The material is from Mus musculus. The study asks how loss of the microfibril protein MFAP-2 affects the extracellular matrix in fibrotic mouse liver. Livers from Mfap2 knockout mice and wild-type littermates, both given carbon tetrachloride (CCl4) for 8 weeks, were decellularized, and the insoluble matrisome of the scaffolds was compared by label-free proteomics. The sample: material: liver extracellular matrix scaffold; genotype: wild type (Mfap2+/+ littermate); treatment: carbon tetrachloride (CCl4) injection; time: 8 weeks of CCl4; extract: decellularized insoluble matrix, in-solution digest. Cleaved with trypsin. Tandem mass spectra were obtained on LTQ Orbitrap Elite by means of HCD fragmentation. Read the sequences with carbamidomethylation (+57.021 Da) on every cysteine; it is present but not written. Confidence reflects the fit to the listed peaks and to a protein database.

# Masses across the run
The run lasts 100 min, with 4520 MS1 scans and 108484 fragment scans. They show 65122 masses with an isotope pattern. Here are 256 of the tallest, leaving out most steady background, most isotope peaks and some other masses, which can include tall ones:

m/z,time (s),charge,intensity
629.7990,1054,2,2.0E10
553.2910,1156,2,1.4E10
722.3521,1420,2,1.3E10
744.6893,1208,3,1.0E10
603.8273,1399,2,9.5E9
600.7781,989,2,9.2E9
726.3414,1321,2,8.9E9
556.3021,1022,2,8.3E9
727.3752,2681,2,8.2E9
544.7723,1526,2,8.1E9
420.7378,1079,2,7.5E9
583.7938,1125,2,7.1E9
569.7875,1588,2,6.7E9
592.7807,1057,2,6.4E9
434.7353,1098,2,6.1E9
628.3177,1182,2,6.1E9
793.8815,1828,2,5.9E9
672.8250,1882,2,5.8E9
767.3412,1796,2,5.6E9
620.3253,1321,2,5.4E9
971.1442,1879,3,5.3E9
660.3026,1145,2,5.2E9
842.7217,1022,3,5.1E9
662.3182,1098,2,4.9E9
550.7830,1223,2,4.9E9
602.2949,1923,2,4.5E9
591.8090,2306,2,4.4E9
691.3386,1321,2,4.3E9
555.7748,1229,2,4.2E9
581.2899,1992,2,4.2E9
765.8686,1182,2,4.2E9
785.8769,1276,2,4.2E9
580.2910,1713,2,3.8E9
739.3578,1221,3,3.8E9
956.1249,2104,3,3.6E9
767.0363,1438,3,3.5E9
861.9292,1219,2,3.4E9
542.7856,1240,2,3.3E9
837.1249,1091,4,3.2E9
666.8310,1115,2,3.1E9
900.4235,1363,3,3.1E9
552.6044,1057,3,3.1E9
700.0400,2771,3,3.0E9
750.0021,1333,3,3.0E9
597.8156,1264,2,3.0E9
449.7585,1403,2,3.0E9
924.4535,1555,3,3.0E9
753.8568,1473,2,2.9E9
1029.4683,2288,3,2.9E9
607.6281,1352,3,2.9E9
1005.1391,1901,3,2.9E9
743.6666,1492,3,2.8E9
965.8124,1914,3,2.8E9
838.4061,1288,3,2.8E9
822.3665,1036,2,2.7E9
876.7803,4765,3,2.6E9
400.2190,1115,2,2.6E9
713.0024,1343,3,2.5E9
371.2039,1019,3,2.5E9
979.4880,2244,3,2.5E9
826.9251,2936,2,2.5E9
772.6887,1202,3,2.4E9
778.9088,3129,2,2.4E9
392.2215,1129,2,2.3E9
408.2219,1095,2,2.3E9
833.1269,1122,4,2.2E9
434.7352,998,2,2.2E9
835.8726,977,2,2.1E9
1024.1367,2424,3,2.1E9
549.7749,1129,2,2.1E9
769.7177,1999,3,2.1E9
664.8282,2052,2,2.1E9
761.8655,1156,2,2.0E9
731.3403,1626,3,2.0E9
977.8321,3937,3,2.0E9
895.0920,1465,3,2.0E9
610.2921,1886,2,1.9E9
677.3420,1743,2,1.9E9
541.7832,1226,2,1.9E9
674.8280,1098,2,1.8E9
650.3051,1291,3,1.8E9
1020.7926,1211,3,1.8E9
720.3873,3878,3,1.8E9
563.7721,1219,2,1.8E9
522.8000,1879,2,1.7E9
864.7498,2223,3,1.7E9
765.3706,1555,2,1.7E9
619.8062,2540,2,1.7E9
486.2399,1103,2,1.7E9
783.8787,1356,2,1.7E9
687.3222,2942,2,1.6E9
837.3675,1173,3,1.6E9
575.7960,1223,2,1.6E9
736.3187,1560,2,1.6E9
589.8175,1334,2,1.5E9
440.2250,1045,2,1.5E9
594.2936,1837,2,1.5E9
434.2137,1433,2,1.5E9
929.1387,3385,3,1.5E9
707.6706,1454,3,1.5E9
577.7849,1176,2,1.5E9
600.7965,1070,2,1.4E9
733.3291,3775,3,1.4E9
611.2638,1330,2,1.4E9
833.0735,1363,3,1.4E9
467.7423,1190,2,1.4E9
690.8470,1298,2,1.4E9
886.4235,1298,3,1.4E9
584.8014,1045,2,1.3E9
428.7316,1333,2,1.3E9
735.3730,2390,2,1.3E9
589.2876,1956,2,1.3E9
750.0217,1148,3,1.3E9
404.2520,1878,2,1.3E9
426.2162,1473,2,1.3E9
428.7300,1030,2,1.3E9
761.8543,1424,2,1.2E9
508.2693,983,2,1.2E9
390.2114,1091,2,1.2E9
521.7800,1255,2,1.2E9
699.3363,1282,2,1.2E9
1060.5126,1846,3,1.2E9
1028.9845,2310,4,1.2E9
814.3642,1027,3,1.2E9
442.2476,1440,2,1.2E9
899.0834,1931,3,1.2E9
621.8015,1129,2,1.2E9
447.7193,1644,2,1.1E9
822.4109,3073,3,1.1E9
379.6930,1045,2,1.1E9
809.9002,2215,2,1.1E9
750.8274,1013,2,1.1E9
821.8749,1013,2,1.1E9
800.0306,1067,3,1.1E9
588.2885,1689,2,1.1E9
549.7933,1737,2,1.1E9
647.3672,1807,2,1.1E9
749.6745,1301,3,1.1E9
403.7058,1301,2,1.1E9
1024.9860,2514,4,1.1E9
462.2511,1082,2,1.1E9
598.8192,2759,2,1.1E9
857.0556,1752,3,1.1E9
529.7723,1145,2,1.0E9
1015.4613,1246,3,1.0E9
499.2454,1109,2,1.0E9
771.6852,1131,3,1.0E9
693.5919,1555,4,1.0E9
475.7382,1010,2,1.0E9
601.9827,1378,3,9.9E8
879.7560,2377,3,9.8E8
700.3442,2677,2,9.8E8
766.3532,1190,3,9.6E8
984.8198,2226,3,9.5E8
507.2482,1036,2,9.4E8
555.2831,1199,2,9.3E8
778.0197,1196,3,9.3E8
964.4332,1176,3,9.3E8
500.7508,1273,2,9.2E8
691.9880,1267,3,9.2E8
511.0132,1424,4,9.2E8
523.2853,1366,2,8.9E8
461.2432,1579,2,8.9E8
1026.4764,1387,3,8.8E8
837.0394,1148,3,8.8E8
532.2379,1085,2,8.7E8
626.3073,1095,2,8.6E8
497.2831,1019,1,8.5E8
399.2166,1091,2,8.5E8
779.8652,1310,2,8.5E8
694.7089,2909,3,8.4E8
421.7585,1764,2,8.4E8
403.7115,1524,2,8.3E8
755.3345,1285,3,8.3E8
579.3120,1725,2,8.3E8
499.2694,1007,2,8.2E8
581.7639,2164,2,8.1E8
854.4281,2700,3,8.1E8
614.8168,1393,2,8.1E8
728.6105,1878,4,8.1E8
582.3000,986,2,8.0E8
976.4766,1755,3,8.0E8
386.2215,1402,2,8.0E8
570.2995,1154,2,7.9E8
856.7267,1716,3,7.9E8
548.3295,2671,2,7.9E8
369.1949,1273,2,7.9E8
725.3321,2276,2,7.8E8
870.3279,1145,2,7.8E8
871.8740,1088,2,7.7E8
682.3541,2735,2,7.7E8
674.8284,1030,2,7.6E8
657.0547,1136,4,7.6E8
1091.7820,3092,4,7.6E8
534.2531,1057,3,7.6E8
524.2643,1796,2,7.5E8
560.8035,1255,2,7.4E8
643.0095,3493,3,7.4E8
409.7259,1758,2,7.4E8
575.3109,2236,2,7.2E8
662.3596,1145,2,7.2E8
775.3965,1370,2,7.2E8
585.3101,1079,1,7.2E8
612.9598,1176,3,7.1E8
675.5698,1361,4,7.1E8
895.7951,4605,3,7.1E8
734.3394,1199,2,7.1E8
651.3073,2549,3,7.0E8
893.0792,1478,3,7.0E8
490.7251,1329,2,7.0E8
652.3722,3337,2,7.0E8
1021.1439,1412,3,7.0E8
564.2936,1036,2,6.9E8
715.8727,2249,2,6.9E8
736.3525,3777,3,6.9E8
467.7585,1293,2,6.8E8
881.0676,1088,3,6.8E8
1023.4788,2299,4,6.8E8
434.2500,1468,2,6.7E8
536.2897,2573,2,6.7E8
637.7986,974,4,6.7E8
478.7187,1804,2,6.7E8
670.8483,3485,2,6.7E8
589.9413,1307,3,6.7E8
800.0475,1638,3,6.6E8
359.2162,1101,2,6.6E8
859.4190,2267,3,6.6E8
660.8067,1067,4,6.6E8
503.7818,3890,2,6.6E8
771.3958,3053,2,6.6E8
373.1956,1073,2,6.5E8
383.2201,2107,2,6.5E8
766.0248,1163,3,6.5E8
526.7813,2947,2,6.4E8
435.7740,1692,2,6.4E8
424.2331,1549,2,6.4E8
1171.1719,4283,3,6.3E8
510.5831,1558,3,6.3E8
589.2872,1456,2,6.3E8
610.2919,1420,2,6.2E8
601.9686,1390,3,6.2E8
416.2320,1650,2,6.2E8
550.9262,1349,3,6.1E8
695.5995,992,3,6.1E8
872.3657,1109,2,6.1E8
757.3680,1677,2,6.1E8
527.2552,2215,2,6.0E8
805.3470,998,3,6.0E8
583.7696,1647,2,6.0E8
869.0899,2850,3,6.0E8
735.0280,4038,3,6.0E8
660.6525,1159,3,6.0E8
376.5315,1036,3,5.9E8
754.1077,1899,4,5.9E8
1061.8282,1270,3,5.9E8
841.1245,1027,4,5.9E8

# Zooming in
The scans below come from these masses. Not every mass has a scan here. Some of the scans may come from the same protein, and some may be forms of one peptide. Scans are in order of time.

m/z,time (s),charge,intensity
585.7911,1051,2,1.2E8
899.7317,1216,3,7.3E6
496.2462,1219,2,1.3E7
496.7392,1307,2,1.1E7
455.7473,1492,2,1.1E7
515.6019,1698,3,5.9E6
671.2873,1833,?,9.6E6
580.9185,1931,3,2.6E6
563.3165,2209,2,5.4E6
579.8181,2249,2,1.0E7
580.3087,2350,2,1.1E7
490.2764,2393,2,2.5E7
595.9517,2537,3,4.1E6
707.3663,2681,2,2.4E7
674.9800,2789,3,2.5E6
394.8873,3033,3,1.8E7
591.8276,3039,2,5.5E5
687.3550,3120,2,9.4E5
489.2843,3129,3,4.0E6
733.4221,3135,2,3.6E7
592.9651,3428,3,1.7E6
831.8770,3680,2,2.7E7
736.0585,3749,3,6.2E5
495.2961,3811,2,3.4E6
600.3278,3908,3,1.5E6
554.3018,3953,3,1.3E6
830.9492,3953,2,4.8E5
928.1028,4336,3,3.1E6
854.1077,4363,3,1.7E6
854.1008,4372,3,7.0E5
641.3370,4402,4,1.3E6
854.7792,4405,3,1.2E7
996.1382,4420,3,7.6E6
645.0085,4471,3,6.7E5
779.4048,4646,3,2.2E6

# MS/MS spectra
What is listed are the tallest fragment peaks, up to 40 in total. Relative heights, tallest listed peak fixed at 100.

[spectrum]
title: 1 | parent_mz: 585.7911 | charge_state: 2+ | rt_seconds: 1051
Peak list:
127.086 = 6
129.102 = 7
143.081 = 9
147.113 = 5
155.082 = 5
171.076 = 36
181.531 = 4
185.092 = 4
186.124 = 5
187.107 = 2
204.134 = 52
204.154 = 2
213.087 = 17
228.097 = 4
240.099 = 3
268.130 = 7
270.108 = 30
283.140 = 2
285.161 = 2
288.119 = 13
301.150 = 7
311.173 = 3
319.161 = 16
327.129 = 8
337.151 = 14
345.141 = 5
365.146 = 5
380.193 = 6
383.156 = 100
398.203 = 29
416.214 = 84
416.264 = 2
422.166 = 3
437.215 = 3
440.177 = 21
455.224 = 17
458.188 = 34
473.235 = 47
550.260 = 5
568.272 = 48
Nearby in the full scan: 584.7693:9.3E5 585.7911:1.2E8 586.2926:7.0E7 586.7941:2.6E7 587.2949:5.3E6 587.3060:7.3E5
ID: ESDPIRGPDGK
Match probability: 0.95
What each peak is: 129.102 (y1-H2O+), 147.113 (y1+), 186.124 (y2-H2O+), 187.107 (y2-NH3+), 204.134 (y2+), 270.108 (internal GPD), 301.150 (y3-H2O+), 319.161 (y3+), 327.129 (internal GPDG), 398.203 (y4-H2O+), 416.214 (y4+), 455.224 (y5-H2O+), 473.235 (y5+)

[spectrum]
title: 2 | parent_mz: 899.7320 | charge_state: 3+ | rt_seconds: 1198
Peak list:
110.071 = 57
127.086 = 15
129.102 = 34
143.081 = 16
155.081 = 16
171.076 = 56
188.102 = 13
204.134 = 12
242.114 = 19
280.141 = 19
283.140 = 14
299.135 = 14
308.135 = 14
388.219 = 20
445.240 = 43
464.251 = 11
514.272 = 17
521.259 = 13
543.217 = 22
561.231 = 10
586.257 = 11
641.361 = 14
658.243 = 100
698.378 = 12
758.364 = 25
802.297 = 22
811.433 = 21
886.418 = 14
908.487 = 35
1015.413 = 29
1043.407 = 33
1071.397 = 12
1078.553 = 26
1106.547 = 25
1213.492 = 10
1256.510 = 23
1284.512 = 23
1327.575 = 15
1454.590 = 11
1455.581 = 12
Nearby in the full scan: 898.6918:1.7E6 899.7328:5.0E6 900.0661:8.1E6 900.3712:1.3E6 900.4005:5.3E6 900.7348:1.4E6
ID: unknown

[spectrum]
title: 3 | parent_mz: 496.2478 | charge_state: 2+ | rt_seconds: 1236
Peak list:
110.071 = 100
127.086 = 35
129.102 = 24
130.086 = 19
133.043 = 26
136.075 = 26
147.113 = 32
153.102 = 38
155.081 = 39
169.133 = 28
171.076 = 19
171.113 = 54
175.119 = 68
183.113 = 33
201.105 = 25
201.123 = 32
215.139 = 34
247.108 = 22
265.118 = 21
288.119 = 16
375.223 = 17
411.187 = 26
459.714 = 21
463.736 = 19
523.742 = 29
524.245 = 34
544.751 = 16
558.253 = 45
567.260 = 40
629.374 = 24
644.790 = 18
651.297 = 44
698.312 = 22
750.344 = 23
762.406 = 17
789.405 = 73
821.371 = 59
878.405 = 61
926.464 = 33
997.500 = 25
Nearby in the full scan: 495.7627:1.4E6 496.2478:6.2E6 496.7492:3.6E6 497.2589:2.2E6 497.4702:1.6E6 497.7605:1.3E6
ID: LGACNDTLK
Match probability: 0.99
What each peak is: 129.102 (y1-H2O+), 130.086 (y1-NH3+), 133.043 (immonium C(cam)), 147.113 (y1+), 153.102 (b2-H2O+), 171.113 (b2+), 750.344 (y6+), 878.405 (y8+)
Probable second peptide in the scan: TPMCAHCNQVIR/3 at m/z 496.23, with 175.119 (y1+), 629.374 (y5+), 789.405 (y6+), 926.464 (y7+), 997.500 (y8+)

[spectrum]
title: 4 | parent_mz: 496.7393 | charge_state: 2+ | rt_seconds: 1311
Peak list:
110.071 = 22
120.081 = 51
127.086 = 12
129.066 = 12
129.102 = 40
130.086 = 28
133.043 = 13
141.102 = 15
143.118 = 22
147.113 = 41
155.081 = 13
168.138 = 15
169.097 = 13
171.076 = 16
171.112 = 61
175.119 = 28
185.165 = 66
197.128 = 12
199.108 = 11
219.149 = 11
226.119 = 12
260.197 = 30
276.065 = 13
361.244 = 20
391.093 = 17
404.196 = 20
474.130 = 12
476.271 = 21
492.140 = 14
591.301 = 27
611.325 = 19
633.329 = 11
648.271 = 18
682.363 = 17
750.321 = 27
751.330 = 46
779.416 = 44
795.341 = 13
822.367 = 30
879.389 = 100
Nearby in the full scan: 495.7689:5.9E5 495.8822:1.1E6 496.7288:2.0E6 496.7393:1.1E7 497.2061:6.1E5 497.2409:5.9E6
Compared with scan 3, this peptide measures about 0.98 Da heavier. The peaks in common include scan 3's b2+ and y1+. Shifted by that mass: scan 3's y6+ to 751.330, y8+ to 879.389.
ID: LGACN(deam)DTLK
Match probability: 0.99
What each peak is: 129.066 (internal GA), 129.102 (y1-H2O+), 130.086 (y1-NH3+), 133.043 (immonium C(cam)), 143.118 (a2+), 147.113 (y1+), 171.112 (b2+), 260.197 (y2+), 276.065 (internal CN(deam)), 361.244 (y3+), 391.093 (internal CN(deam)D), 476.271 (y4+), 492.140 (internal CN(deam)DT), 591.301 (y5+), 751.330 (y6+), 822.367 (y7+), 879.389 (y8+)

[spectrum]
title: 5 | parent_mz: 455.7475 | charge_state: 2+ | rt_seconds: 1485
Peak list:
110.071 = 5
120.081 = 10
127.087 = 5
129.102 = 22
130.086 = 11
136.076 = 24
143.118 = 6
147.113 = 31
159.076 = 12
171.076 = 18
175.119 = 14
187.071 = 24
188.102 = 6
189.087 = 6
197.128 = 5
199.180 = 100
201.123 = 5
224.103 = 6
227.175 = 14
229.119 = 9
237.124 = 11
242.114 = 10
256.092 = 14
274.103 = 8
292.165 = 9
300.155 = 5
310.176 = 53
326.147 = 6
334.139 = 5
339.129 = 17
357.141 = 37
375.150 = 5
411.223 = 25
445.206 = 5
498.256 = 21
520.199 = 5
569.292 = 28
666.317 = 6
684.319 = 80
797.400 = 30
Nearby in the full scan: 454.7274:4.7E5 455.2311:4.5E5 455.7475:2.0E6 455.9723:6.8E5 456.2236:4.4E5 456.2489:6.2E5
ID: LLDASTYK
Match probability: 0.99
What each peak is: 129.102 (y1-H2O+), 130.086 (y1-NH3+), 136.076 (immonium Y), 147.113 (y1+), 159.076 (internal AS), 171.076 (internal ST-H2O), 187.071 (internal DA), 189.087 (internal ST), 199.180 (a2+), 201.123 (internal LD-CO), 227.175 (b2+), 229.119 (internal LD), 256.092 (internal DAS-H2O), 274.103 (internal DAS), 292.165 (y2-H2O+), 300.155 (internal LDA), 310.176 (y2+), 375.150 (internal DAST), 411.223 (y3+), 498.256 (y4+), 569.292 (y5+), 684.319 (y6+), 797.400 (y7+)

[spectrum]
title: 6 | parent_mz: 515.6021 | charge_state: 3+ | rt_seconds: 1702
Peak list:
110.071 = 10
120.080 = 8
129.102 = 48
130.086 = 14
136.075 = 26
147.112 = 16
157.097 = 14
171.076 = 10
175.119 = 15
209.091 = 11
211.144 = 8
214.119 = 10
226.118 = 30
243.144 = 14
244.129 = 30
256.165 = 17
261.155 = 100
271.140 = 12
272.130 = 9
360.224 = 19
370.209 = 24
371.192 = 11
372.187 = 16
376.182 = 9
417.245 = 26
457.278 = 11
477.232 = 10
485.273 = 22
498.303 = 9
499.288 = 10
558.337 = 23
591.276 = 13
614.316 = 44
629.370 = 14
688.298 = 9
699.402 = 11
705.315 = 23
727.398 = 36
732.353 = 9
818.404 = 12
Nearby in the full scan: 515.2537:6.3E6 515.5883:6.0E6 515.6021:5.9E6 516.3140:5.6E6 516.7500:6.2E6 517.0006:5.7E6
ID: KGGEIEILNNTDNK
Match probability: 0.99
What each peak is: 129.102 (y1-H2O+), 130.086 (y1-NH3+), 147.112 (y1+), 226.118 (b3-NH3+), 243.144 (b3+), 244.129 (y2-NH3+), 261.155 (y2+), 372.187 (b4+), 376.182 (y3+), 457.278 (a5+), 477.232 (y4+), 485.273 (b5+), 591.276 (y5+), 614.316 (b6+), 688.298 (y6-NH3+), 699.402 (a7+), 705.315 (y6+), 727.398 (b7+), 818.404 (y7+)

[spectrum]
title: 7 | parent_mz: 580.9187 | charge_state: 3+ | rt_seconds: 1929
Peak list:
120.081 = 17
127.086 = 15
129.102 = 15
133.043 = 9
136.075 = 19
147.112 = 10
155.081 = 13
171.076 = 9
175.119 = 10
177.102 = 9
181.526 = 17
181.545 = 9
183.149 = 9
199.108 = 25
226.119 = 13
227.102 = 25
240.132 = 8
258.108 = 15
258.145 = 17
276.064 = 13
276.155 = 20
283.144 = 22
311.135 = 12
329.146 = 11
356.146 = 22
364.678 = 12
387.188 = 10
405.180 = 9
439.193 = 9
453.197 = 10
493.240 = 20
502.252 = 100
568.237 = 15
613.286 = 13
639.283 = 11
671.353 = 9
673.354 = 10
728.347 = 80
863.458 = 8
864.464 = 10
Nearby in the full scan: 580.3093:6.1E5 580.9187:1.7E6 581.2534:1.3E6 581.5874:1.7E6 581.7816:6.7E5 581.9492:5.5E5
ID: YFQEACDVPEPEEK
Match probability: 0.99
What each peak is: 120.081 (immonium F), 129.102 (y1-H2O+), 133.043 (immonium C(cam)), 136.075 (immonium Y), 147.112 (y1+), 199.108 (internal PE-CO), 227.102 (internal PE), 258.108 (internal QE), 258.145 (y2-H2O+), 276.064 (internal CD), 276.155 (y2+), 283.144 (a2+), 311.135 (b2+), 329.146 (internal QEA), 356.146 (internal EPE), 364.678 (y6++), 387.188 (y3-H2O+), 439.193 (b3+), 453.197 (internal PEPE), 502.252 (y4+), 568.237 (b4+), 613.286 (y5-H2O+), 639.283 (b5+), 728.347 (y6+)

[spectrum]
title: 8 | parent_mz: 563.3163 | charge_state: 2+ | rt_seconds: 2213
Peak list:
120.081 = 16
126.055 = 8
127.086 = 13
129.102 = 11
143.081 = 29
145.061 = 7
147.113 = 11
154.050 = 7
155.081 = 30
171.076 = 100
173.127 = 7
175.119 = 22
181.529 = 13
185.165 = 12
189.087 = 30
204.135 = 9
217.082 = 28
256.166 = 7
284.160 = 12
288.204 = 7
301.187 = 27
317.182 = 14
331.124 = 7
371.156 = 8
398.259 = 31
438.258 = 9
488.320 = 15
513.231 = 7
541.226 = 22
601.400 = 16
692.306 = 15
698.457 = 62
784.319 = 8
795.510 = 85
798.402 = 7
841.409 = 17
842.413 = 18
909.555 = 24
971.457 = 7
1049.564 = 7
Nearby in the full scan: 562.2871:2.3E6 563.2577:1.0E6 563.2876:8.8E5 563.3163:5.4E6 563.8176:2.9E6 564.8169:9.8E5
ID: SENPPLTVIR
Match probability: 0.99
What each peak is: 175.119 (y1+), 189.087 (a2+), 217.082 (b2+), 288.204 (y2+), 331.124 (b3+), 398.259 (y7++), 488.320 (y4+), 601.400 (y5+), 698.457 (y6+), 795.510 (y7+), 909.555 (y8+)

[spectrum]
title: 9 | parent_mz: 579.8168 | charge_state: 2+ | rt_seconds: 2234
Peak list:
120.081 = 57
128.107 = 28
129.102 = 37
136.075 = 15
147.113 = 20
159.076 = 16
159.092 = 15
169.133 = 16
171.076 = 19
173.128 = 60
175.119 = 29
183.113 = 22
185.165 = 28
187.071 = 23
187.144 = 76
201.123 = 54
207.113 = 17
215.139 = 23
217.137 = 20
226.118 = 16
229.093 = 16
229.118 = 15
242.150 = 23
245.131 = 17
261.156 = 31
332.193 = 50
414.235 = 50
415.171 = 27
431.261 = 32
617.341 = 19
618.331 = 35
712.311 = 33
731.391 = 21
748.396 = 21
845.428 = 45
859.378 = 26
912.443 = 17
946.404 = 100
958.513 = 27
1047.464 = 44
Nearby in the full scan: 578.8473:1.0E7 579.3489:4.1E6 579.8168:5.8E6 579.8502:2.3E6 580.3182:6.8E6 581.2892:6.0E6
ID: VTINNWVANK
Match probability: 0.99
What each peak is: 129.102 (y1-H2O+), 147.113 (y1+), 159.092 (immonium W), 173.128 (a2+), 183.113 (b2-H2O+), 201.123 (b2+), 261.156 (y2+), 332.193 (y3+), 414.235 (y4-NH3+), 415.171 (internal NNW), 431.261 (y4+), 617.341 (y5+), 731.391 (y6+), 845.428 (y7+), 958.513 (y8+)

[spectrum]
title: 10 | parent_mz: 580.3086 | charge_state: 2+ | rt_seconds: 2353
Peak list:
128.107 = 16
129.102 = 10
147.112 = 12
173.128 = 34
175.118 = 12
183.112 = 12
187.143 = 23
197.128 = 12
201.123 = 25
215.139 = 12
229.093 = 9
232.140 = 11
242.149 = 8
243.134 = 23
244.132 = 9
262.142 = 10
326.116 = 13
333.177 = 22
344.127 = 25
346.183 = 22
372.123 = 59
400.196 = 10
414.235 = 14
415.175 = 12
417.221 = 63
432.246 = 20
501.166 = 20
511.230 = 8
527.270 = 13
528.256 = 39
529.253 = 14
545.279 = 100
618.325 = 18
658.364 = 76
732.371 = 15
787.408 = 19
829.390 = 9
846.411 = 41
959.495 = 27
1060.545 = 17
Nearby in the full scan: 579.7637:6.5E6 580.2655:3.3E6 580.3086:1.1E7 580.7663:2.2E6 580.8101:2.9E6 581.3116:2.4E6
Against scan 9, this peptide measures about 0.98 Da heavier. Recurring here: that scan's b2+ and y1+. Moved by the same mass: scan 9's y2+ to 262.142, y3+ to 333.177, y4+ to 432.246, y5+ to 618.325, y6+ to 732.371.
ID: VTINNWVAN(deam)K
Match probability: 0.99
What each peak is: 129.102 (y1-H2O+), 147.112 (y1+), 173.128 (a2+), 183.112 (b2-H2O+), 201.123 (b2+), 262.142 (y2+), 333.177 (y3+), 400.196 (internal NWV), 414.235 (y4-H2O+), 415.175 (internal NNW), 432.246 (y4+), 528.256 (internal INNW), 618.325 (y5+), 732.371 (y6+), 829.390 (y7-NH3+), 846.411 (y7+), 959.495 (y8+), 1060.545 (y9+)

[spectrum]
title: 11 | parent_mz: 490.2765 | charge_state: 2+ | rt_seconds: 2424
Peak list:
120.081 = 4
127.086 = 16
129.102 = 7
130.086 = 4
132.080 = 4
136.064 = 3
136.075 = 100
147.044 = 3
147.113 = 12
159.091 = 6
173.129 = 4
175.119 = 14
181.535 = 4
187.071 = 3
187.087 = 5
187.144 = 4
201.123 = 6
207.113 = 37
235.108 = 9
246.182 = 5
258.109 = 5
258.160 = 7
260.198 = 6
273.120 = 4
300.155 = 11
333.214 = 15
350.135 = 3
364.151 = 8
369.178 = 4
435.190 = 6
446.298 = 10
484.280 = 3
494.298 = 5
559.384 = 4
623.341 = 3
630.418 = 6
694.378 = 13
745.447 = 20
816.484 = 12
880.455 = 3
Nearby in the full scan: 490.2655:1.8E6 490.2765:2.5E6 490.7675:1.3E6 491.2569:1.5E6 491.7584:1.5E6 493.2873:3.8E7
ID: YADALLSVK
Match probability: 0.99
What each peak is: 129.102 (y1-H2O+), 130.086 (y1-NH3+), 136.075 (immonium Y), 147.113 (y1+), 173.129 (internal LS-CO), 187.071 (internal AD), 201.123 (internal LS), 207.113 (a2+), 235.108 (b2+), 246.182 (y2+), 258.109 (internal ADA), 300.155 (internal DAL), 333.214 (y3+), 350.135 (b3+), 446.298 (y4+), 559.384 (y5+), 630.418 (y6+), 745.447 (y7+), 816.484 (y8+)
Probable second peptide in the scan: VWAEYALK/2 at m/z 490.27, with 260.198 (y2+), 494.298 (y4+), 623.341 (y5+), 694.378 (y6+), 880.455 (y7+)

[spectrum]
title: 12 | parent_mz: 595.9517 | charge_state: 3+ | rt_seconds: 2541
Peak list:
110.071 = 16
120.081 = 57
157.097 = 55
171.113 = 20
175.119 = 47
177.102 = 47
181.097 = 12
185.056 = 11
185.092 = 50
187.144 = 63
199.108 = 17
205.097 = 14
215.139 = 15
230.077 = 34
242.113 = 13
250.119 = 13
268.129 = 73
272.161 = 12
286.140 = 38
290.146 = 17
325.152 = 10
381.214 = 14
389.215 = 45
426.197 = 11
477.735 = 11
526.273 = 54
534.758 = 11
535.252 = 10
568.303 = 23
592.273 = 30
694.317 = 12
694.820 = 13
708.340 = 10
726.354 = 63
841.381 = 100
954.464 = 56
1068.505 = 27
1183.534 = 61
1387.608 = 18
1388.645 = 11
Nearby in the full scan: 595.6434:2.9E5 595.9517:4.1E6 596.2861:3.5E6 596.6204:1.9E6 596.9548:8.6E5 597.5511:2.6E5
ID: SPTIGFDNLDEAHVDR
Match probability: 0.99
What each peak is: 110.071 (immonium H), 120.081 (immonium F), 157.097 (a2+), 171.113 (internal IG), 175.119 (y1+), 177.102 (internal GF-CO), 181.097 (internal PT-H2O), 185.092 (b2+), 187.144 (internal TI-CO), 199.108 (internal PT), 205.097 (internal GF), 215.139 (internal TI), 230.077 (internal DN), 268.129 (b3-H2O+), 272.161 (internal TIG), 286.140 (b3+), 290.146 (y2+), 381.214 (b4-H2O+), 389.215 (y3+), 477.735 (y8++), 526.273 (y4+), 534.758 (y9++), 592.273 (y10++), 694.317 (y12++), 694.820 (y12++ iso1), 708.340 (y6-H2O+), 726.354 (y6+), 841.381 (y7+), 954.464 (y8+), 1068.505 (y9+), 1183.534 (y10+)

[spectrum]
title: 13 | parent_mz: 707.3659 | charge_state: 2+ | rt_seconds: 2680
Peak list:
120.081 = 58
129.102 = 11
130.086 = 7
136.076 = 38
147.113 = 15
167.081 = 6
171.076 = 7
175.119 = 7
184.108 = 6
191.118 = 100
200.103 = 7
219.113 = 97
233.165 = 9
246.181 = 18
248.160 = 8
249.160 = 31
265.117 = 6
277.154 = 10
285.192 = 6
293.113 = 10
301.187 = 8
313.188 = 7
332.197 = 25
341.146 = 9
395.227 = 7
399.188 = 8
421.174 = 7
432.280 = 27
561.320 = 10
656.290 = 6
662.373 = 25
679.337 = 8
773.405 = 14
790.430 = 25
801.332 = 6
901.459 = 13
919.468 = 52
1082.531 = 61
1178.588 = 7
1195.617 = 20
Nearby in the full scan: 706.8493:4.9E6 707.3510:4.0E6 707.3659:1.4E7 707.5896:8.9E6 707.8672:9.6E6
ID: AFLYEQTESVVK
Match probability: 0.99
What each peak is: 120.081 (immonium F), 129.102 (y1-H2O+), 130.086 (y1-NH3+), 136.076 (immonium Y), 147.113 (y1+), 191.118 (a2+), 219.113 (b2+), 246.181 (y2+), 249.160 (internal LY-CO), 265.117 (internal YE-CO), 277.154 (internal LY), 293.113 (internal YE), 332.197 (b3+), 421.174 (internal YEQ), 432.280 (y4+), 561.320 (y5+), 662.373 (y6+), 773.405 (y7-NH3+), 790.430 (y7+), 901.459 (y8-H2O+), 919.468 (y8+), 1082.531 (y9+), 1178.588 (y10-NH3+), 1195.617 (y10+)

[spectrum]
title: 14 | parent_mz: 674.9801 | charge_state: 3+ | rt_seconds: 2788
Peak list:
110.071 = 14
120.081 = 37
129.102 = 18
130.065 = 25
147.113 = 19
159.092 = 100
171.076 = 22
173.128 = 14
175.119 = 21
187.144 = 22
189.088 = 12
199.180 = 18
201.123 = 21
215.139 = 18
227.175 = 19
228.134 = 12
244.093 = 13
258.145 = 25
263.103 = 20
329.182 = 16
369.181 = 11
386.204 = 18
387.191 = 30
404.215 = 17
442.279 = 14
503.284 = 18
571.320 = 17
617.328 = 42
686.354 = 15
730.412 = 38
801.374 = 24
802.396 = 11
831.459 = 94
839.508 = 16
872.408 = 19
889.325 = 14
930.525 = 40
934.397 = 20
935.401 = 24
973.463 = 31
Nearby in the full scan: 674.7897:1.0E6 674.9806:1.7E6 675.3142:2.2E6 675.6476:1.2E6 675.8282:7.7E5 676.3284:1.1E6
ID: TDNESSEGSWVTLNVQEK
Match probability: 0.90
What each peak is: 129.102 (y1-H2O+), 147.113 (y1+), 159.092 (immonium W), 173.128 (internal VT-CO), 187.144 (internal TL-CO), 189.088 (a2+), 201.123 (internal VT), 215.139 (internal TL), 228.134 (internal LN), 244.093 (internal NE), 258.145 (y2-H2O+), 329.182 (internal TLN), 386.204 (y3-H2O+), 387.191 (y3-NH3+), 404.215 (y3+), 503.284 (y4+), 617.328 (y5+), 686.354 (y12-H2O++), 730.412 (y6+), 831.459 (y7+), 889.325 (b9-H2O+), 930.525 (y8+)

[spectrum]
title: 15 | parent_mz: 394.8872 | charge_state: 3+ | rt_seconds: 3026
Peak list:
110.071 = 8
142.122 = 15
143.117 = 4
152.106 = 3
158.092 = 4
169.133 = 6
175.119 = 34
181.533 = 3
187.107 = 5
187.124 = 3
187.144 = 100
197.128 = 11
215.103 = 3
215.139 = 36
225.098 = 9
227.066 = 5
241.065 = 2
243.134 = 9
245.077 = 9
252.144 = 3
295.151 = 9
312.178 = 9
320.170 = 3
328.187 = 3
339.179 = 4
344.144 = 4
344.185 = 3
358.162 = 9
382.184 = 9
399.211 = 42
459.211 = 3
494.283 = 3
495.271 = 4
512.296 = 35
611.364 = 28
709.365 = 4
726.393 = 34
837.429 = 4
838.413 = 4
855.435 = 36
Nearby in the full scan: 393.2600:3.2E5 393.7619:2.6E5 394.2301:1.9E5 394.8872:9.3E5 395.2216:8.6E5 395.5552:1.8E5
ID: ITLEDVISHR
Match probability: 0.99
What each peak is: 110.071 (immonium H), 158.092 (y1-NH3+), 175.119 (y1+), 187.107 (internal DV-CO), 187.144 (a2+), 197.128 (b2-H2O+), 215.103 (internal DV), 215.139 (b2+), 225.098 (internal SH), 227.066 (internal ED-H2O), 243.134 (internal LE), 245.077 (internal ED), 295.151 (y2-NH3+), 312.178 (y2+), 328.187 (internal DVI), 344.144 (internal EDV), 344.185 (internal TLE), 358.162 (internal LED), 382.184 (y3-NH3+), 399.211 (y3+), 459.211 (internal TLED), 494.283 (y4-H2O+), 495.271 (y4-NH3+), 512.296 (y4+), 611.364 (y5+), 709.365 (y6-NH3+), 726.393 (y6+), 837.429 (y7-H2O+), 838.413 (y7-NH3+), 855.435 (y7+)

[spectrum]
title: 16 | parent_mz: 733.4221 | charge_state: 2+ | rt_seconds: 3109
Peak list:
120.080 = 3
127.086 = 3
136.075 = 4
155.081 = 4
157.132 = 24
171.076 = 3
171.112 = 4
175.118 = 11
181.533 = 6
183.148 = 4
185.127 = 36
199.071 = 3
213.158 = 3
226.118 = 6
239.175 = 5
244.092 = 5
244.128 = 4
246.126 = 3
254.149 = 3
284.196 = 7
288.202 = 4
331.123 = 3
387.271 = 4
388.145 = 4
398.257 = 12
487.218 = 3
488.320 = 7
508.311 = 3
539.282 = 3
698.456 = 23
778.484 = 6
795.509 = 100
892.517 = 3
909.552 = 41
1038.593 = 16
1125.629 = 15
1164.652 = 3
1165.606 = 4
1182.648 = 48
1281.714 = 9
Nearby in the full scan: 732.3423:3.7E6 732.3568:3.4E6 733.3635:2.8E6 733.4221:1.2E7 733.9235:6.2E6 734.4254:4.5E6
Compared with scan 8, this peptide measures about 340.21 Da heavier. The peaks in common include that scan's y1+, y2+, y4+, y6+, y7+, y7++ and y8+.
ID: ALVGSENPPLTVIR
Match probability: 0.99
What each peak is: 157.132 (a2+), 175.118 (y1+), 185.127 (b2+), 213.158 (internal LV), 226.118 (internal VGS-H2O), 244.092 (internal EN), 244.128 (internal VGS), 284.196 (b3+), 288.202 (y2+), 331.123 (internal SEN), 387.271 (y3+), 388.145 (internal GSEN), 398.257 (y7++), 488.320 (y4+), 508.311 (internal PPLTV), 539.282 (b6-H2O+), 698.456 (y6+), 778.484 (y7-NH3+), 795.509 (y7+), 892.517 (y8-NH3+), 909.552 (y8+), 1038.593 (y9+), 1125.629 (y10+), 1182.648 (y11+), 1281.714 (y12+)

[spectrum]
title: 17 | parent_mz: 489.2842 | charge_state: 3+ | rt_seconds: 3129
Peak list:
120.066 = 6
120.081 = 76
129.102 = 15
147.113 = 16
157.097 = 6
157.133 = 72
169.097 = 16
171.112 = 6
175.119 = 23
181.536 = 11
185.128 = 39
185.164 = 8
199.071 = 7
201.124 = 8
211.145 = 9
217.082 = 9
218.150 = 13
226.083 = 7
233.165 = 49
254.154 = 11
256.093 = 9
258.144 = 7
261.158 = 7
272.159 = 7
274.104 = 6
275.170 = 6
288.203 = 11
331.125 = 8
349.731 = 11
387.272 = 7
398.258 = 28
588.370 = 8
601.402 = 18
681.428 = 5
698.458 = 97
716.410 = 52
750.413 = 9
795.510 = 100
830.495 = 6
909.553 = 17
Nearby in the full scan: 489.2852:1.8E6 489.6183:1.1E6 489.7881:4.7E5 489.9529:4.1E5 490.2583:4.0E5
The same neutral mass as scan 16, at another charge and at about the same time. The peaks in common include that scan's b2+, y1+, y2+, y3+, y6+, y7+, y7++ and y8+.
ID: ALVGSENPPLTVIR
Match probability: 0.99
What each peak is: 129.102 (internal VG-CO), 157.097 (internal VG), 157.133 (a2+), 175.119 (y1+), 185.128 (b2+), 199.071 (internal SE-H2O), 201.124 (internal TV), 211.145 (internal PL), 217.082 (internal SE), 256.093 (internal GSE-H2O), 274.104 (internal GSE), 288.203 (y2+), 331.125 (internal SEN), 349.731 (y6++), 387.272 (y3+), 398.258 (y7++), 601.402 (y5+), 681.428 (y6-NH3+), 698.458 (y6+), 795.510 (y7+), 909.553 (y8+)

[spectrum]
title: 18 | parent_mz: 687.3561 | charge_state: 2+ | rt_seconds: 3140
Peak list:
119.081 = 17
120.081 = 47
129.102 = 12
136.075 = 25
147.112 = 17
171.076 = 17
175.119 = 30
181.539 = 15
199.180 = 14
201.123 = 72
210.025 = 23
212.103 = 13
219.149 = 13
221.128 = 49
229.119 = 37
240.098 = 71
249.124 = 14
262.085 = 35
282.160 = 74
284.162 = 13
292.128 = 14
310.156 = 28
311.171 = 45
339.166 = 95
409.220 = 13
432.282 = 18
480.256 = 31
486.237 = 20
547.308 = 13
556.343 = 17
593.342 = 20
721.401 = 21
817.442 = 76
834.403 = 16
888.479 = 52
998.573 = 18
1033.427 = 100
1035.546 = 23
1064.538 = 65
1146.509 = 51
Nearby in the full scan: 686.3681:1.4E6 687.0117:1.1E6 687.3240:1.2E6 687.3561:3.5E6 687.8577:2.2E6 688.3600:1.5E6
ID: (pyro)-QQVFAGNVDSVVK
Match probability: 0.99
What each peak is: 120.081 (immonium F), 129.102 (y1-H2O+), 147.112 (y1+), 212.103 (a2+), 240.098 (b2+), 311.171 (a3+), 339.166 (b3+), 409.220 (y8++), 432.282 (y4+), 486.237 (b4+), 547.308 (y5+), 817.442 (y8+), 888.479 (y9+), 1035.546 (y10+)

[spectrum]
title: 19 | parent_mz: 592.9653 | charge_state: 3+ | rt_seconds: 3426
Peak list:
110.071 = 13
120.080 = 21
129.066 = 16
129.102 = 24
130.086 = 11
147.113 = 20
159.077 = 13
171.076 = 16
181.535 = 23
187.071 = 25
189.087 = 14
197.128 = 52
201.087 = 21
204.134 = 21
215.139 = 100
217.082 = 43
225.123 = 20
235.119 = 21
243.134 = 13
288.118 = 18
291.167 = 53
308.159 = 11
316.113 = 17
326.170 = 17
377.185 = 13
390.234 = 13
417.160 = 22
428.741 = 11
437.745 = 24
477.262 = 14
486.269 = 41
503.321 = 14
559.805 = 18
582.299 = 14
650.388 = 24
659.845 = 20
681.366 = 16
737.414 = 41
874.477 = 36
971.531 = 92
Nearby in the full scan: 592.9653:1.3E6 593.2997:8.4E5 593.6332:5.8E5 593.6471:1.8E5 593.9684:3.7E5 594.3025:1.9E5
ID: ELTDAEFPHSFLVSGK
Match probability: 0.99
What each peak is: 110.071 (immonium H), 120.080 (immonium F), 129.102 (y1-H2O+), 130.086 (y1-NH3+), 147.113 (y1+), 159.077 (internal DA-CO), 187.071 (internal DA), 189.087 (internal TD-CO), 201.087 (internal AE), 204.134 (y2+), 215.139 (a2+), 217.082 (internal TD), 225.123 (b2-H2O+), 235.119 (internal PH), 243.134 (b2+), 288.118 (internal TDA), 291.167 (y3+), 316.113 (internal DAE), 326.170 (b3-H2O+), 390.234 (y4+), 417.160 (internal TDAE), 428.741 (y8-H2O++), 437.745 (y8++), 477.262 (y9-H2O++), 486.269 (y9++), 503.321 (y5+), 559.805 (y10++), 650.388 (y6+), 659.845 (y12++), 737.414 (y7+), 874.477 (y8+), 971.531 (y9+)

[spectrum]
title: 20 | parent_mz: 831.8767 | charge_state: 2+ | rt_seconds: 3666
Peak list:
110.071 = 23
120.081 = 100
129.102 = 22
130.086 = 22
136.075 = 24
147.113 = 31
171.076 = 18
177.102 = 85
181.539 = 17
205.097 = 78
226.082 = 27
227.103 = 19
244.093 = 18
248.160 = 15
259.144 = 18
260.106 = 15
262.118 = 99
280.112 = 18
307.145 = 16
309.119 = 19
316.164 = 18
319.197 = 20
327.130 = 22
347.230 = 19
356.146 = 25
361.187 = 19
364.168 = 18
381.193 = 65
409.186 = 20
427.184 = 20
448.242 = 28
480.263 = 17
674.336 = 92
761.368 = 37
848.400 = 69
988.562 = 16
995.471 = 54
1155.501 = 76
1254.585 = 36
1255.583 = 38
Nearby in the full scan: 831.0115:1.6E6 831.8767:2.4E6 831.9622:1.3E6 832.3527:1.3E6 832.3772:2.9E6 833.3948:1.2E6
ID: GFGFVCFSSPEEATK
Match probability: 0.99
What each peak is: 120.081 (immonium F), 129.102 (y1-H2O+), 130.086 (y1-NH3+), 147.113 (y1+), 177.102 (a2+), 205.097 (b2+), 227.103 (internal PE), 248.160 (y2+), 260.106 (internal VC), 262.118 (b3+), 319.197 (y3+), 356.146 (internal PEE), 381.193 (a4+), 409.186 (b4+), 427.184 (internal PEEA), 448.242 (y4+), 674.336 (y6+), 761.368 (y7+), 848.400 (y8+), 995.471 (y9+), 1155.501 (y10+)

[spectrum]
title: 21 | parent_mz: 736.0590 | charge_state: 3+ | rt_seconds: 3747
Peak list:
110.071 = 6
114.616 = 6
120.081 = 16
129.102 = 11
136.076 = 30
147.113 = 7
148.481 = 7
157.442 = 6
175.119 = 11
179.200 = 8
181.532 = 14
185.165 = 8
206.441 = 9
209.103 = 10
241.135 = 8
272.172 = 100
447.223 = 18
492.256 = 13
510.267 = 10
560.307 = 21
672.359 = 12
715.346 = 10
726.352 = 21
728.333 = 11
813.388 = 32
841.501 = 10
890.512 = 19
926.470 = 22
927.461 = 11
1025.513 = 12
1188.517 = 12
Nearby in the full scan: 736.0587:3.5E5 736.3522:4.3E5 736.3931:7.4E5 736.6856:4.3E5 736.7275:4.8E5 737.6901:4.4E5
ID: AHTSIPLLGYQVISGPQGDPR
Match probability: 0.90
What each peak is: 110.071 (immonium H), 136.076 (immonium Y), 175.119 (y1+), 209.103 (b2+), 272.172 (y2+), 492.256 (b5-H2O+), 510.267 (b5+), 726.352 (y7+), 813.388 (y8+), 890.512 (b9+), 926.470 (y9+)

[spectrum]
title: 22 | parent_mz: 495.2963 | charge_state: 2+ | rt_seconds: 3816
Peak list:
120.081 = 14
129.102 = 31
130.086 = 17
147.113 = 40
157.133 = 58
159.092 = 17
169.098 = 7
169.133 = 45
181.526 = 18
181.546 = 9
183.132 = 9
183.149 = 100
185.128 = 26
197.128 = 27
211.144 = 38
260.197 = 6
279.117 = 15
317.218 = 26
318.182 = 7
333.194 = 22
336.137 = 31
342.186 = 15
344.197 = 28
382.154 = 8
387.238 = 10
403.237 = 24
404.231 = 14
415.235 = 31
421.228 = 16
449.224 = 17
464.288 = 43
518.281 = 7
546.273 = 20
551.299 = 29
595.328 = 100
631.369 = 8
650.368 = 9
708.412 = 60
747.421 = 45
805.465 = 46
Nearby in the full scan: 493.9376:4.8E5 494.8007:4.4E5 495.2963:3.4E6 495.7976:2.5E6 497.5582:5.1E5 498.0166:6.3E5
ID: LAPIMFGIK
Match probability: 0.99
What each peak is: 120.081 (immonium F), 129.102 (y1-H2O+), 130.086 (y1-NH3+), 147.113 (y1+), 157.133 (a2+), 169.098 (internal AP), 183.149 (internal PI-CO), 185.128 (b2+), 211.144 (internal PI), 260.197 (y2+), 279.117 (internal MF), 317.218 (y3+), 318.182 (internal FGI), 336.137 (internal MFG), 342.186 (internal PIM), 403.237 (y7++), 449.224 (internal IMFG), 464.288 (y4+), 546.273 (internal PIMFG), 595.328 (y5+), 708.412 (y6+), 805.465 (y7+)

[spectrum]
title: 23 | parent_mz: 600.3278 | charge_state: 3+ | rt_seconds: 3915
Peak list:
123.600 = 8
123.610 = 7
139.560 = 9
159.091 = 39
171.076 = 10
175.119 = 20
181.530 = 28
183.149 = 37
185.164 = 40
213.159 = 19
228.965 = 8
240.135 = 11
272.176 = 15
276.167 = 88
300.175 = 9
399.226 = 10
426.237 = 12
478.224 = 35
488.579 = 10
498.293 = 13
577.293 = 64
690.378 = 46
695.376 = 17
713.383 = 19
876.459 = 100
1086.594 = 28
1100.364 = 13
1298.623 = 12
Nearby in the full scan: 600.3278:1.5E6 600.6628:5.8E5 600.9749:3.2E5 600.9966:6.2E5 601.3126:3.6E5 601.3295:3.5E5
ID: IVEGVSQPIWLVSDTR
Match probability: 0.99
What each peak is: 159.091 (immonium W), 175.119 (y1+), 185.164 (a2+), 213.159 (b2+), 276.167 (y2+), 399.226 (b4+), 426.237 (internal SQPI), 478.224 (y4+), 498.293 (b5+), 577.293 (y5+), 690.378 (y6+), 695.376 (b7-H2O+), 713.383 (b7+), 876.459 (y7+), 1086.594 (y9+)

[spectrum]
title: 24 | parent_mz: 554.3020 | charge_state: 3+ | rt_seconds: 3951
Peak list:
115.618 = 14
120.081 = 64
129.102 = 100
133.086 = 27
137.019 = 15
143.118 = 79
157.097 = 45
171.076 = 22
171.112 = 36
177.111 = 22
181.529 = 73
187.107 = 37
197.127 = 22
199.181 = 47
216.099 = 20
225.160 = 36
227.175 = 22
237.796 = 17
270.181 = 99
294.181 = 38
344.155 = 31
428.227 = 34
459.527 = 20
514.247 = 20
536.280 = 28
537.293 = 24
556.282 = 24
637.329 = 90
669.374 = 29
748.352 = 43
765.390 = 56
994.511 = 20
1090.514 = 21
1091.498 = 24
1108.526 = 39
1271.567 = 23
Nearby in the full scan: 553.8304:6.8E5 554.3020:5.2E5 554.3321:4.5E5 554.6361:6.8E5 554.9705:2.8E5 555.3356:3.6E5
ID: GVLLGIDDLQTNQFK
Match probability: 0.99
What each peak is: 120.081 (immonium F), 129.102 (a2+), 143.118 (internal LG-CO), 157.097 (b2+), 171.112 (internal LG), 199.181 (internal LL-CO), 216.099 (internal TN), 227.175 (internal LL), 270.181 (b3+), 294.181 (y2+), 344.155 (internal QTN), 536.280 (y4+), 637.329 (y5+), 765.390 (y6+), 1090.514 (y9-H2O+), 1091.498 (y9-NH3+), 1108.526 (y9+)

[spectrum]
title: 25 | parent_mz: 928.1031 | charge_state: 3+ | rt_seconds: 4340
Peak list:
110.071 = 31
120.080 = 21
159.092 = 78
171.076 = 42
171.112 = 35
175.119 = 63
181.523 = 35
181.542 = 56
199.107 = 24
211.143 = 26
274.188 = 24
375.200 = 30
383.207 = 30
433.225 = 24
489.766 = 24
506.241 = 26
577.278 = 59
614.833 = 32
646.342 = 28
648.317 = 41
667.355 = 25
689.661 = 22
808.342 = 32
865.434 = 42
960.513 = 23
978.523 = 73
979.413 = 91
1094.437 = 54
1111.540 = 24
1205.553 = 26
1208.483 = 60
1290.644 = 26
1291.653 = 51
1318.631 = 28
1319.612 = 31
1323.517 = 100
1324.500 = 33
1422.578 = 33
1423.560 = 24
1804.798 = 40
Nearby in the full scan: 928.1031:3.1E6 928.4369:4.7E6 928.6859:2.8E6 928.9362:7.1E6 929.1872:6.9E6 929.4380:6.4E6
ID: TPLSDTLHLPVWVDNDGNCAAMAER
Match probability: 0.99
What each peak is: 110.071 (immonium H), 159.092 (immonium W), 171.112 (a2+), 175.119 (y1+), 199.107 (b2+), 211.143 (internal PL), 375.200 (y3+), 383.207 (internal PVW), 433.225 (b8++), 489.766 (b9++), 506.241 (y4+), 577.278 (y5+), 648.317 (y6+), 808.342 (y7+), 865.434 (b8+), 960.513 (b9-H2O+), 978.523 (b9+), 979.413 (y9+), 1094.437 (y10+), 1208.483 (y11+), 1323.517 (y12+), 1422.578 (y13+), 1804.798 (y16+)

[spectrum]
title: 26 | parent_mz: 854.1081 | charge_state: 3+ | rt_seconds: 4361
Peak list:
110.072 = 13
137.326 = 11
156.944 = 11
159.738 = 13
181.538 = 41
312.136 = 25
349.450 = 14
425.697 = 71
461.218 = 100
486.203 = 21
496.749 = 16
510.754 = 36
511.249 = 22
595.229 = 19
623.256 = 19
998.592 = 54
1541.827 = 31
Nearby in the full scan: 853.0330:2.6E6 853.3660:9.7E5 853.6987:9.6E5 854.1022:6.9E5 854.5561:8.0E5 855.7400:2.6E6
ID: M(ox)AAVD(-h2o)HINAVLQEGDPENTLLALK
Match probability: 0.35
What each peak is: 110.072 (immonium H), 312.136 (b6++), 425.697 (b8++), 461.218 (b9++), 486.203 (b5+), 510.754 (b10++), 623.256 (b6+), 998.592 (y9+)

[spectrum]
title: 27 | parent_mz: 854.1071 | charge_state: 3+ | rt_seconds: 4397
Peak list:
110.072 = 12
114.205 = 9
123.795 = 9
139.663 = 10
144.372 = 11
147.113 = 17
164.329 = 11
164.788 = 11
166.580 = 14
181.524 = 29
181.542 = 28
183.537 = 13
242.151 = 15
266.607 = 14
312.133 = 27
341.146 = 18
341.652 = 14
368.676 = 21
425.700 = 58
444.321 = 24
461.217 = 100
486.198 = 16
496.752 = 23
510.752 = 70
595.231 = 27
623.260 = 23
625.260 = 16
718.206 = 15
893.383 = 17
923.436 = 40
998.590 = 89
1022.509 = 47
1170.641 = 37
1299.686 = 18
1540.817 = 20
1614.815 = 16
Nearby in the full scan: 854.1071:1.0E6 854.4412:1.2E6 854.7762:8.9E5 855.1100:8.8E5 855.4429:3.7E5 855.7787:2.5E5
ID: M(ox)AAVD(-h2o)HINAVLQEGDPENTLLALK
Match probability: 0.35
What each peak is: 110.072 (immonium H), 147.113 (y1+), 242.151 (internal LQ), 312.133 (b6++), 341.146 (internal PEN), 368.676 (b7++), 425.700 (b8++), 444.321 (y4+), 461.217 (b9++), 486.198 (b5+), 510.752 (b10++), 623.260 (b6+), 998.590 (y9+), 1170.641 (y11+), 1299.686 (y12+), 1540.817 (y14+)

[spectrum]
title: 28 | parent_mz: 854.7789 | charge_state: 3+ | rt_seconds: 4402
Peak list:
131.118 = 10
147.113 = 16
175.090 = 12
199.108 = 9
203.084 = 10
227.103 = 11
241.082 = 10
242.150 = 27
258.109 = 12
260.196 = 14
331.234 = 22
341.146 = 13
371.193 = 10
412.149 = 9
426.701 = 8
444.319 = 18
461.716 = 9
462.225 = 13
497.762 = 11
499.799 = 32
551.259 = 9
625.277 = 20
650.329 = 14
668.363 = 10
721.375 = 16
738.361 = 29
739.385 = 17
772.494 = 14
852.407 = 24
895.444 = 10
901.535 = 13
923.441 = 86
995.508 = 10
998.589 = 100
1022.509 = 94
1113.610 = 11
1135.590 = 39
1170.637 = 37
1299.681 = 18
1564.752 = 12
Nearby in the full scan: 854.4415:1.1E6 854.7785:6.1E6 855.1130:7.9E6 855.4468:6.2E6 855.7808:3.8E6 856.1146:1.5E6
ID: MAAVDHINAVLQEGDPENTLLALK
Match probability: 0.99
What each peak is: 147.113 (y1+), 175.090 (a2+), 199.108 (internal PE-CO), 203.084 (b2+), 227.103 (internal PE), 242.150 (internal LQ), 258.109 (internal QE), 260.196 (y2+), 331.234 (y3+), 341.146 (internal PEN), 371.193 (internal LQE), 426.701 (b8++), 444.319 (y4+), 462.225 (b9++), 499.799 (y9++), 625.277 (b6+), 668.363 (internal PENTLL), 738.361 (b7+), 772.494 (y7+), 852.407 (b8+), 895.444 (a9+), 901.535 (y8+), 923.441 (b9+), 998.589 (y9+), 1022.509 (b10+), 1113.610 (y10+), 1135.590 (b11+), 1170.637 (y11+), 1299.681 (y12+), 1564.752 (b15+)

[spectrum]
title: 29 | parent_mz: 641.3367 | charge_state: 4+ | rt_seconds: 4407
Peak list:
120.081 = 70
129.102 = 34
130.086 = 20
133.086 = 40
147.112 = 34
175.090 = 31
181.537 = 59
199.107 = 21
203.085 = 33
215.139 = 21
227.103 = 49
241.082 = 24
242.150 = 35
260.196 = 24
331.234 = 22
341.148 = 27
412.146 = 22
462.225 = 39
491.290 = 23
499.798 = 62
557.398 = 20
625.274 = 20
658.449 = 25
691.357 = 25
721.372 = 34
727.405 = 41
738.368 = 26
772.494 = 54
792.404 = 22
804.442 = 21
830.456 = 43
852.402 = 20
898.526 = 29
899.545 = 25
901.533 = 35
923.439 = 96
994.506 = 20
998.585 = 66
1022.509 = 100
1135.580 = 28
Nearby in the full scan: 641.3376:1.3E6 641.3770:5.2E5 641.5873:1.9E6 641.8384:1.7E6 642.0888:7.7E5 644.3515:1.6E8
The same neutral mass as scan 28, at another charge and at about the same time. The peaks in common include that scan's b11+, y1+, y2+, y3+, y7+, y8+, y9+ and y9++.
ID: MAAVDHINAVLQEGDPENTLLALK
Match probability: 0.99
What each peak is: 129.102 (y1-H2O+), 130.086 (y1-NH3+), 147.112 (y1+), 175.090 (a2+), 199.107 (internal PE-CO), 203.085 (b2+), 215.139 (internal TL), 227.103 (internal PE), 242.150 (internal LQ), 260.196 (y2+), 331.234 (y3+), 341.148 (internal PEN), 462.225 (b9++), 491.290 (y9-NH3++), 499.798 (y9++), 557.398 (y5+), 625.274 (b6+), 658.449 (y6+), 738.368 (b7+), 772.494 (y7+), 852.402 (b8+), 901.533 (y8+), 923.439 (b9+), 994.506 (a10+), 998.585 (y9+), 1022.509 (b10+), 1135.580 (b11+)

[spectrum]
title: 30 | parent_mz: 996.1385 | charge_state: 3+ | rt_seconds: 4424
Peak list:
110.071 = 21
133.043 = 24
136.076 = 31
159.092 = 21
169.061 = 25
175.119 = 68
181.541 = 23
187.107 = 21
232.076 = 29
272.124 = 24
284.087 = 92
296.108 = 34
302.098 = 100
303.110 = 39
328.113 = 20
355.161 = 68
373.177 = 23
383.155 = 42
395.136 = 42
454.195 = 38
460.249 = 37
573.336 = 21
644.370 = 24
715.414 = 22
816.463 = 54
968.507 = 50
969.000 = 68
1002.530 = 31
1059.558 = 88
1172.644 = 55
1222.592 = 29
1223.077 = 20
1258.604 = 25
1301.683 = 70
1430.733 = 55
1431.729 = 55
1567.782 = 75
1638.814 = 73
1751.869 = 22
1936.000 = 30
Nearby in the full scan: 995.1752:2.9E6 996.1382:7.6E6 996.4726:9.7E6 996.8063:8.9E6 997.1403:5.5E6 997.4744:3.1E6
ID: EGDVAACYANPSLAHEELGWTAALGLDR
Match probability: 0.99
What each peak is: 110.071 (immonium H), 133.043 (immonium C(cam)), 136.076 (immonium Y), 159.092 (immonium W), 169.061 (b2-H2O+), 175.119 (y1+), 232.076 (internal AC), 272.124 (internal GDV), 284.087 (b3-H2O+), 302.098 (b3+), 303.110 (internal AAC), 383.155 (b4-H2O+), 395.136 (internal ACY), 454.195 (b5-H2O+), 460.249 (y4+), 573.336 (y5+), 644.370 (y6+), 715.414 (y7+), 816.463 (y8+), 968.507 (y18++), 969.000 (y18++ iso1), 1002.530 (y9+), 1059.558 (y10+), 1172.644 (y11+), 1222.592 (y22++), 1301.683 (y12+), 1430.733 (y13+), 1431.729 (y13+ iso1), 1567.782 (y14+), 1638.814 (y15+), 1936.000 (y18+)

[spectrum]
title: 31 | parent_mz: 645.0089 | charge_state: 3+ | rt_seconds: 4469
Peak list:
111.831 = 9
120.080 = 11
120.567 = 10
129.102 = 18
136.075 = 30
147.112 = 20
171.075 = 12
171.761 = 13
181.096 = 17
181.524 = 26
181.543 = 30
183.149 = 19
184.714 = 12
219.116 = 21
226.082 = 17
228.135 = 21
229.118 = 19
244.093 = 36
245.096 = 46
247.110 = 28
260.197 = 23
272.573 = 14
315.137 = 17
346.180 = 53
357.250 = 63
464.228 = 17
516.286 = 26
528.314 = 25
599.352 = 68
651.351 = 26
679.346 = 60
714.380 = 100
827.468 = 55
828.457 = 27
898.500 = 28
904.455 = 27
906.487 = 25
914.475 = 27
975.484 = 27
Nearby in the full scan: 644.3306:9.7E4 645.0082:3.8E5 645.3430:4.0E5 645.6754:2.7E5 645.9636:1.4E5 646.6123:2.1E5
ID: M(ox)VVLGYINEAIDAGNPLK
Match probability: 0.99
What each peak is: 129.102 (y1-H2O+), 136.075 (immonium Y), 147.112 (y1+), 219.116 (a2+), 226.082 (internal NE-H2O), 228.135 (internal IN), 229.118 (internal ID), 244.093 (internal NE), 247.110 (b2+), 260.197 (y2+), 346.180 (b3+), 357.250 (y3+), 516.286 (b5+), 528.314 (y5+), 599.352 (y6+), 651.351 (a6+), 679.346 (b6+), 714.380 (y7+), 827.468 (y8+), 898.500 (y9+)

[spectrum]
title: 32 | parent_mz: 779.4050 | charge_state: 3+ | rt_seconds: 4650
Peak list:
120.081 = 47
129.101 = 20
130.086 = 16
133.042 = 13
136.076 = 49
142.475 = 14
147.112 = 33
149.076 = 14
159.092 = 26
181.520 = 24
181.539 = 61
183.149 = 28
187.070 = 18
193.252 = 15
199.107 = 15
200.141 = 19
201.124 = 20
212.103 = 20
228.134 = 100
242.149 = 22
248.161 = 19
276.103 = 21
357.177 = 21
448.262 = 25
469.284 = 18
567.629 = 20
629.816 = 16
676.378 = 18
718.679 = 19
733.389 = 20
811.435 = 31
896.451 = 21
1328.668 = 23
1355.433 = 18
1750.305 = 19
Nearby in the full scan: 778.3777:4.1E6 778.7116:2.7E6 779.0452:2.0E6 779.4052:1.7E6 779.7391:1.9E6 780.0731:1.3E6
ID: VQLNIQDLLQM(ox)QYEGVAVMK
Match probability: 0.90
What each peak is: 129.101 (y1-H2O+), 130.086 (y1-NH3+), 136.076 (immonium Y), 147.112 (y1+), 200.141 (a2+), 228.134 (b2+), 357.177 (internal IQD), 448.262 (y4+), 733.389 (y7+), 811.435 (b7+), 896.451 (y8+)

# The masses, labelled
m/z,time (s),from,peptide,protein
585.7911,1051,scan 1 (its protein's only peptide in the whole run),ESDPIRGPDGK,Spink5 (rests on one peptide)
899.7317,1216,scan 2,unknown,-
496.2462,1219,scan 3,LGACNDTLK,Serpinc1
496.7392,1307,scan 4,LGACN(deam)DTLK,Serpinc1
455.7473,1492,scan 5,LLDASTYK,Pmvk
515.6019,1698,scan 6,KGGEIEILNNTDNK,Iqgap2
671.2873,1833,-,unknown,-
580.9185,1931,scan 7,YFQEACDVPEPEEK,Iqgap2
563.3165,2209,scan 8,SENPPLTVIR,Iqgap2
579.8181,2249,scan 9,VTINNWVANK,Serpinc1
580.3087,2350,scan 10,VTINNWVAN(deam)K,Serpinc1
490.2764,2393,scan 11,YADALLSVK,Iqgap2
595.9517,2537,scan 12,SPTIGFDNLDEAHVDR,Iqgap2 (or a close relative)
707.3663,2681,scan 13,AFLYEQTESVVK,Iqgap2
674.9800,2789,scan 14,TDNESSEGSWVTLNVQEK,Iqgap2
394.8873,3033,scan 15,ITLEDVISHR,Iqgap2
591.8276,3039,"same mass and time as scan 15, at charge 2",ITLEDVISHR,Iqgap2
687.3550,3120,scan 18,(pyro)-QQVFAGNVDSVVK,Iqgap2
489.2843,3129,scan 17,ALVGSENPPLTVIR,Iqgap2
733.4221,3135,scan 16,ALVGSENPPLTVIR,Iqgap2
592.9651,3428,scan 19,ELTDAEFPHSFLVSGK,Fgd2
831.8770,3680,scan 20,GFGFVCFSSPEEATK,Pabpc1 (or a close relative)
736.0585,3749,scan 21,AHTSIPLLGYQVISGPQGDPR,Fgd2
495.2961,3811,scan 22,LAPIMFGIK,Gne
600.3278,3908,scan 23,IVEGVSQPIWLVSDTR,Pmvk
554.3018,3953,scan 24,GVLLGIDDLQTNQFK,Iqgap2
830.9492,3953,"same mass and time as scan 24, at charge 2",GVLLGIDDLQTNQFK,Iqgap2
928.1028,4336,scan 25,TPLSDTLHLPVWVDNDGNCAAMAER,Gne
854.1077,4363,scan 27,M(ox)AAVD(-h2o)HINAVLQEGDPENTLLALK (only a guess),"Iqgap2, if the peptide is right"
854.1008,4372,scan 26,M(ox)AAVD(-h2o)HINAVLQEGDPENTLLALK (only a guess),"Iqgap2, if the peptide is right"
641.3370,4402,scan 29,MAAVDHINAVLQEGDPENTLLALK,Iqgap2
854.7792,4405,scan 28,MAAVDHINAVLQEGDPENTLLALK,Iqgap2
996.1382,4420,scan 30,EGDVAACYANPSLAHEELGWTAALGLDR,Gale
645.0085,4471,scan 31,M(ox)VVLGYINEAIDAGNPLK,Iqgap2
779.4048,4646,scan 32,VQLNIQDLLQM(ox)QYEGVAVMK,Iqgap2

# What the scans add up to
- Scans 3, 4, 9 and 10: 2 peptides of Antithrombin-III (Serpinc1, P32261). These scans cover residues 125-133 and 217-226 of its 465 residues.
- Scans 5 and 23: 2 peptides of Phosphomevalonate kinase (Pmvk, Q9D1G2). These scans cover residues 62-69 and 95-110 of its 192 residues.
- Scans 6, 7, 8, 11, 12, 13, 14, 15, 16, 17, 18, 24, 28, 29, 31 and 32: 14 peptides of Ras GTPase-activating-like protein IQGAP2 (Iqgap2, Q3UQ44). These scans cover residues 304-327, 396-420, 454-471, 591-608, 685-696, 714-726, 772-785, 840-849, 856-869, 1178-1191, 1490-1504 and 1533-1552 of its 1575 residues. 1 of the peptides could also come from a close relative. Scans 26 and 27 may belong here too.
- Scans 19 and 21: 2 peptides of FYVE, RhoGEF and PH domain-containing protein 2 (Fgd2, Q8BY35). These scans cover residues 377-392 and 588-608 of its 655 residues.
- Scans 22 and 25: 2 peptides of Bifunctional UDP-N-acetylglucosamine 2-epimerase/N-acetylmannosamine kinase (Gne, Q91WG8). These scans cover residues 25-33 and 502-526 of its 722 residues.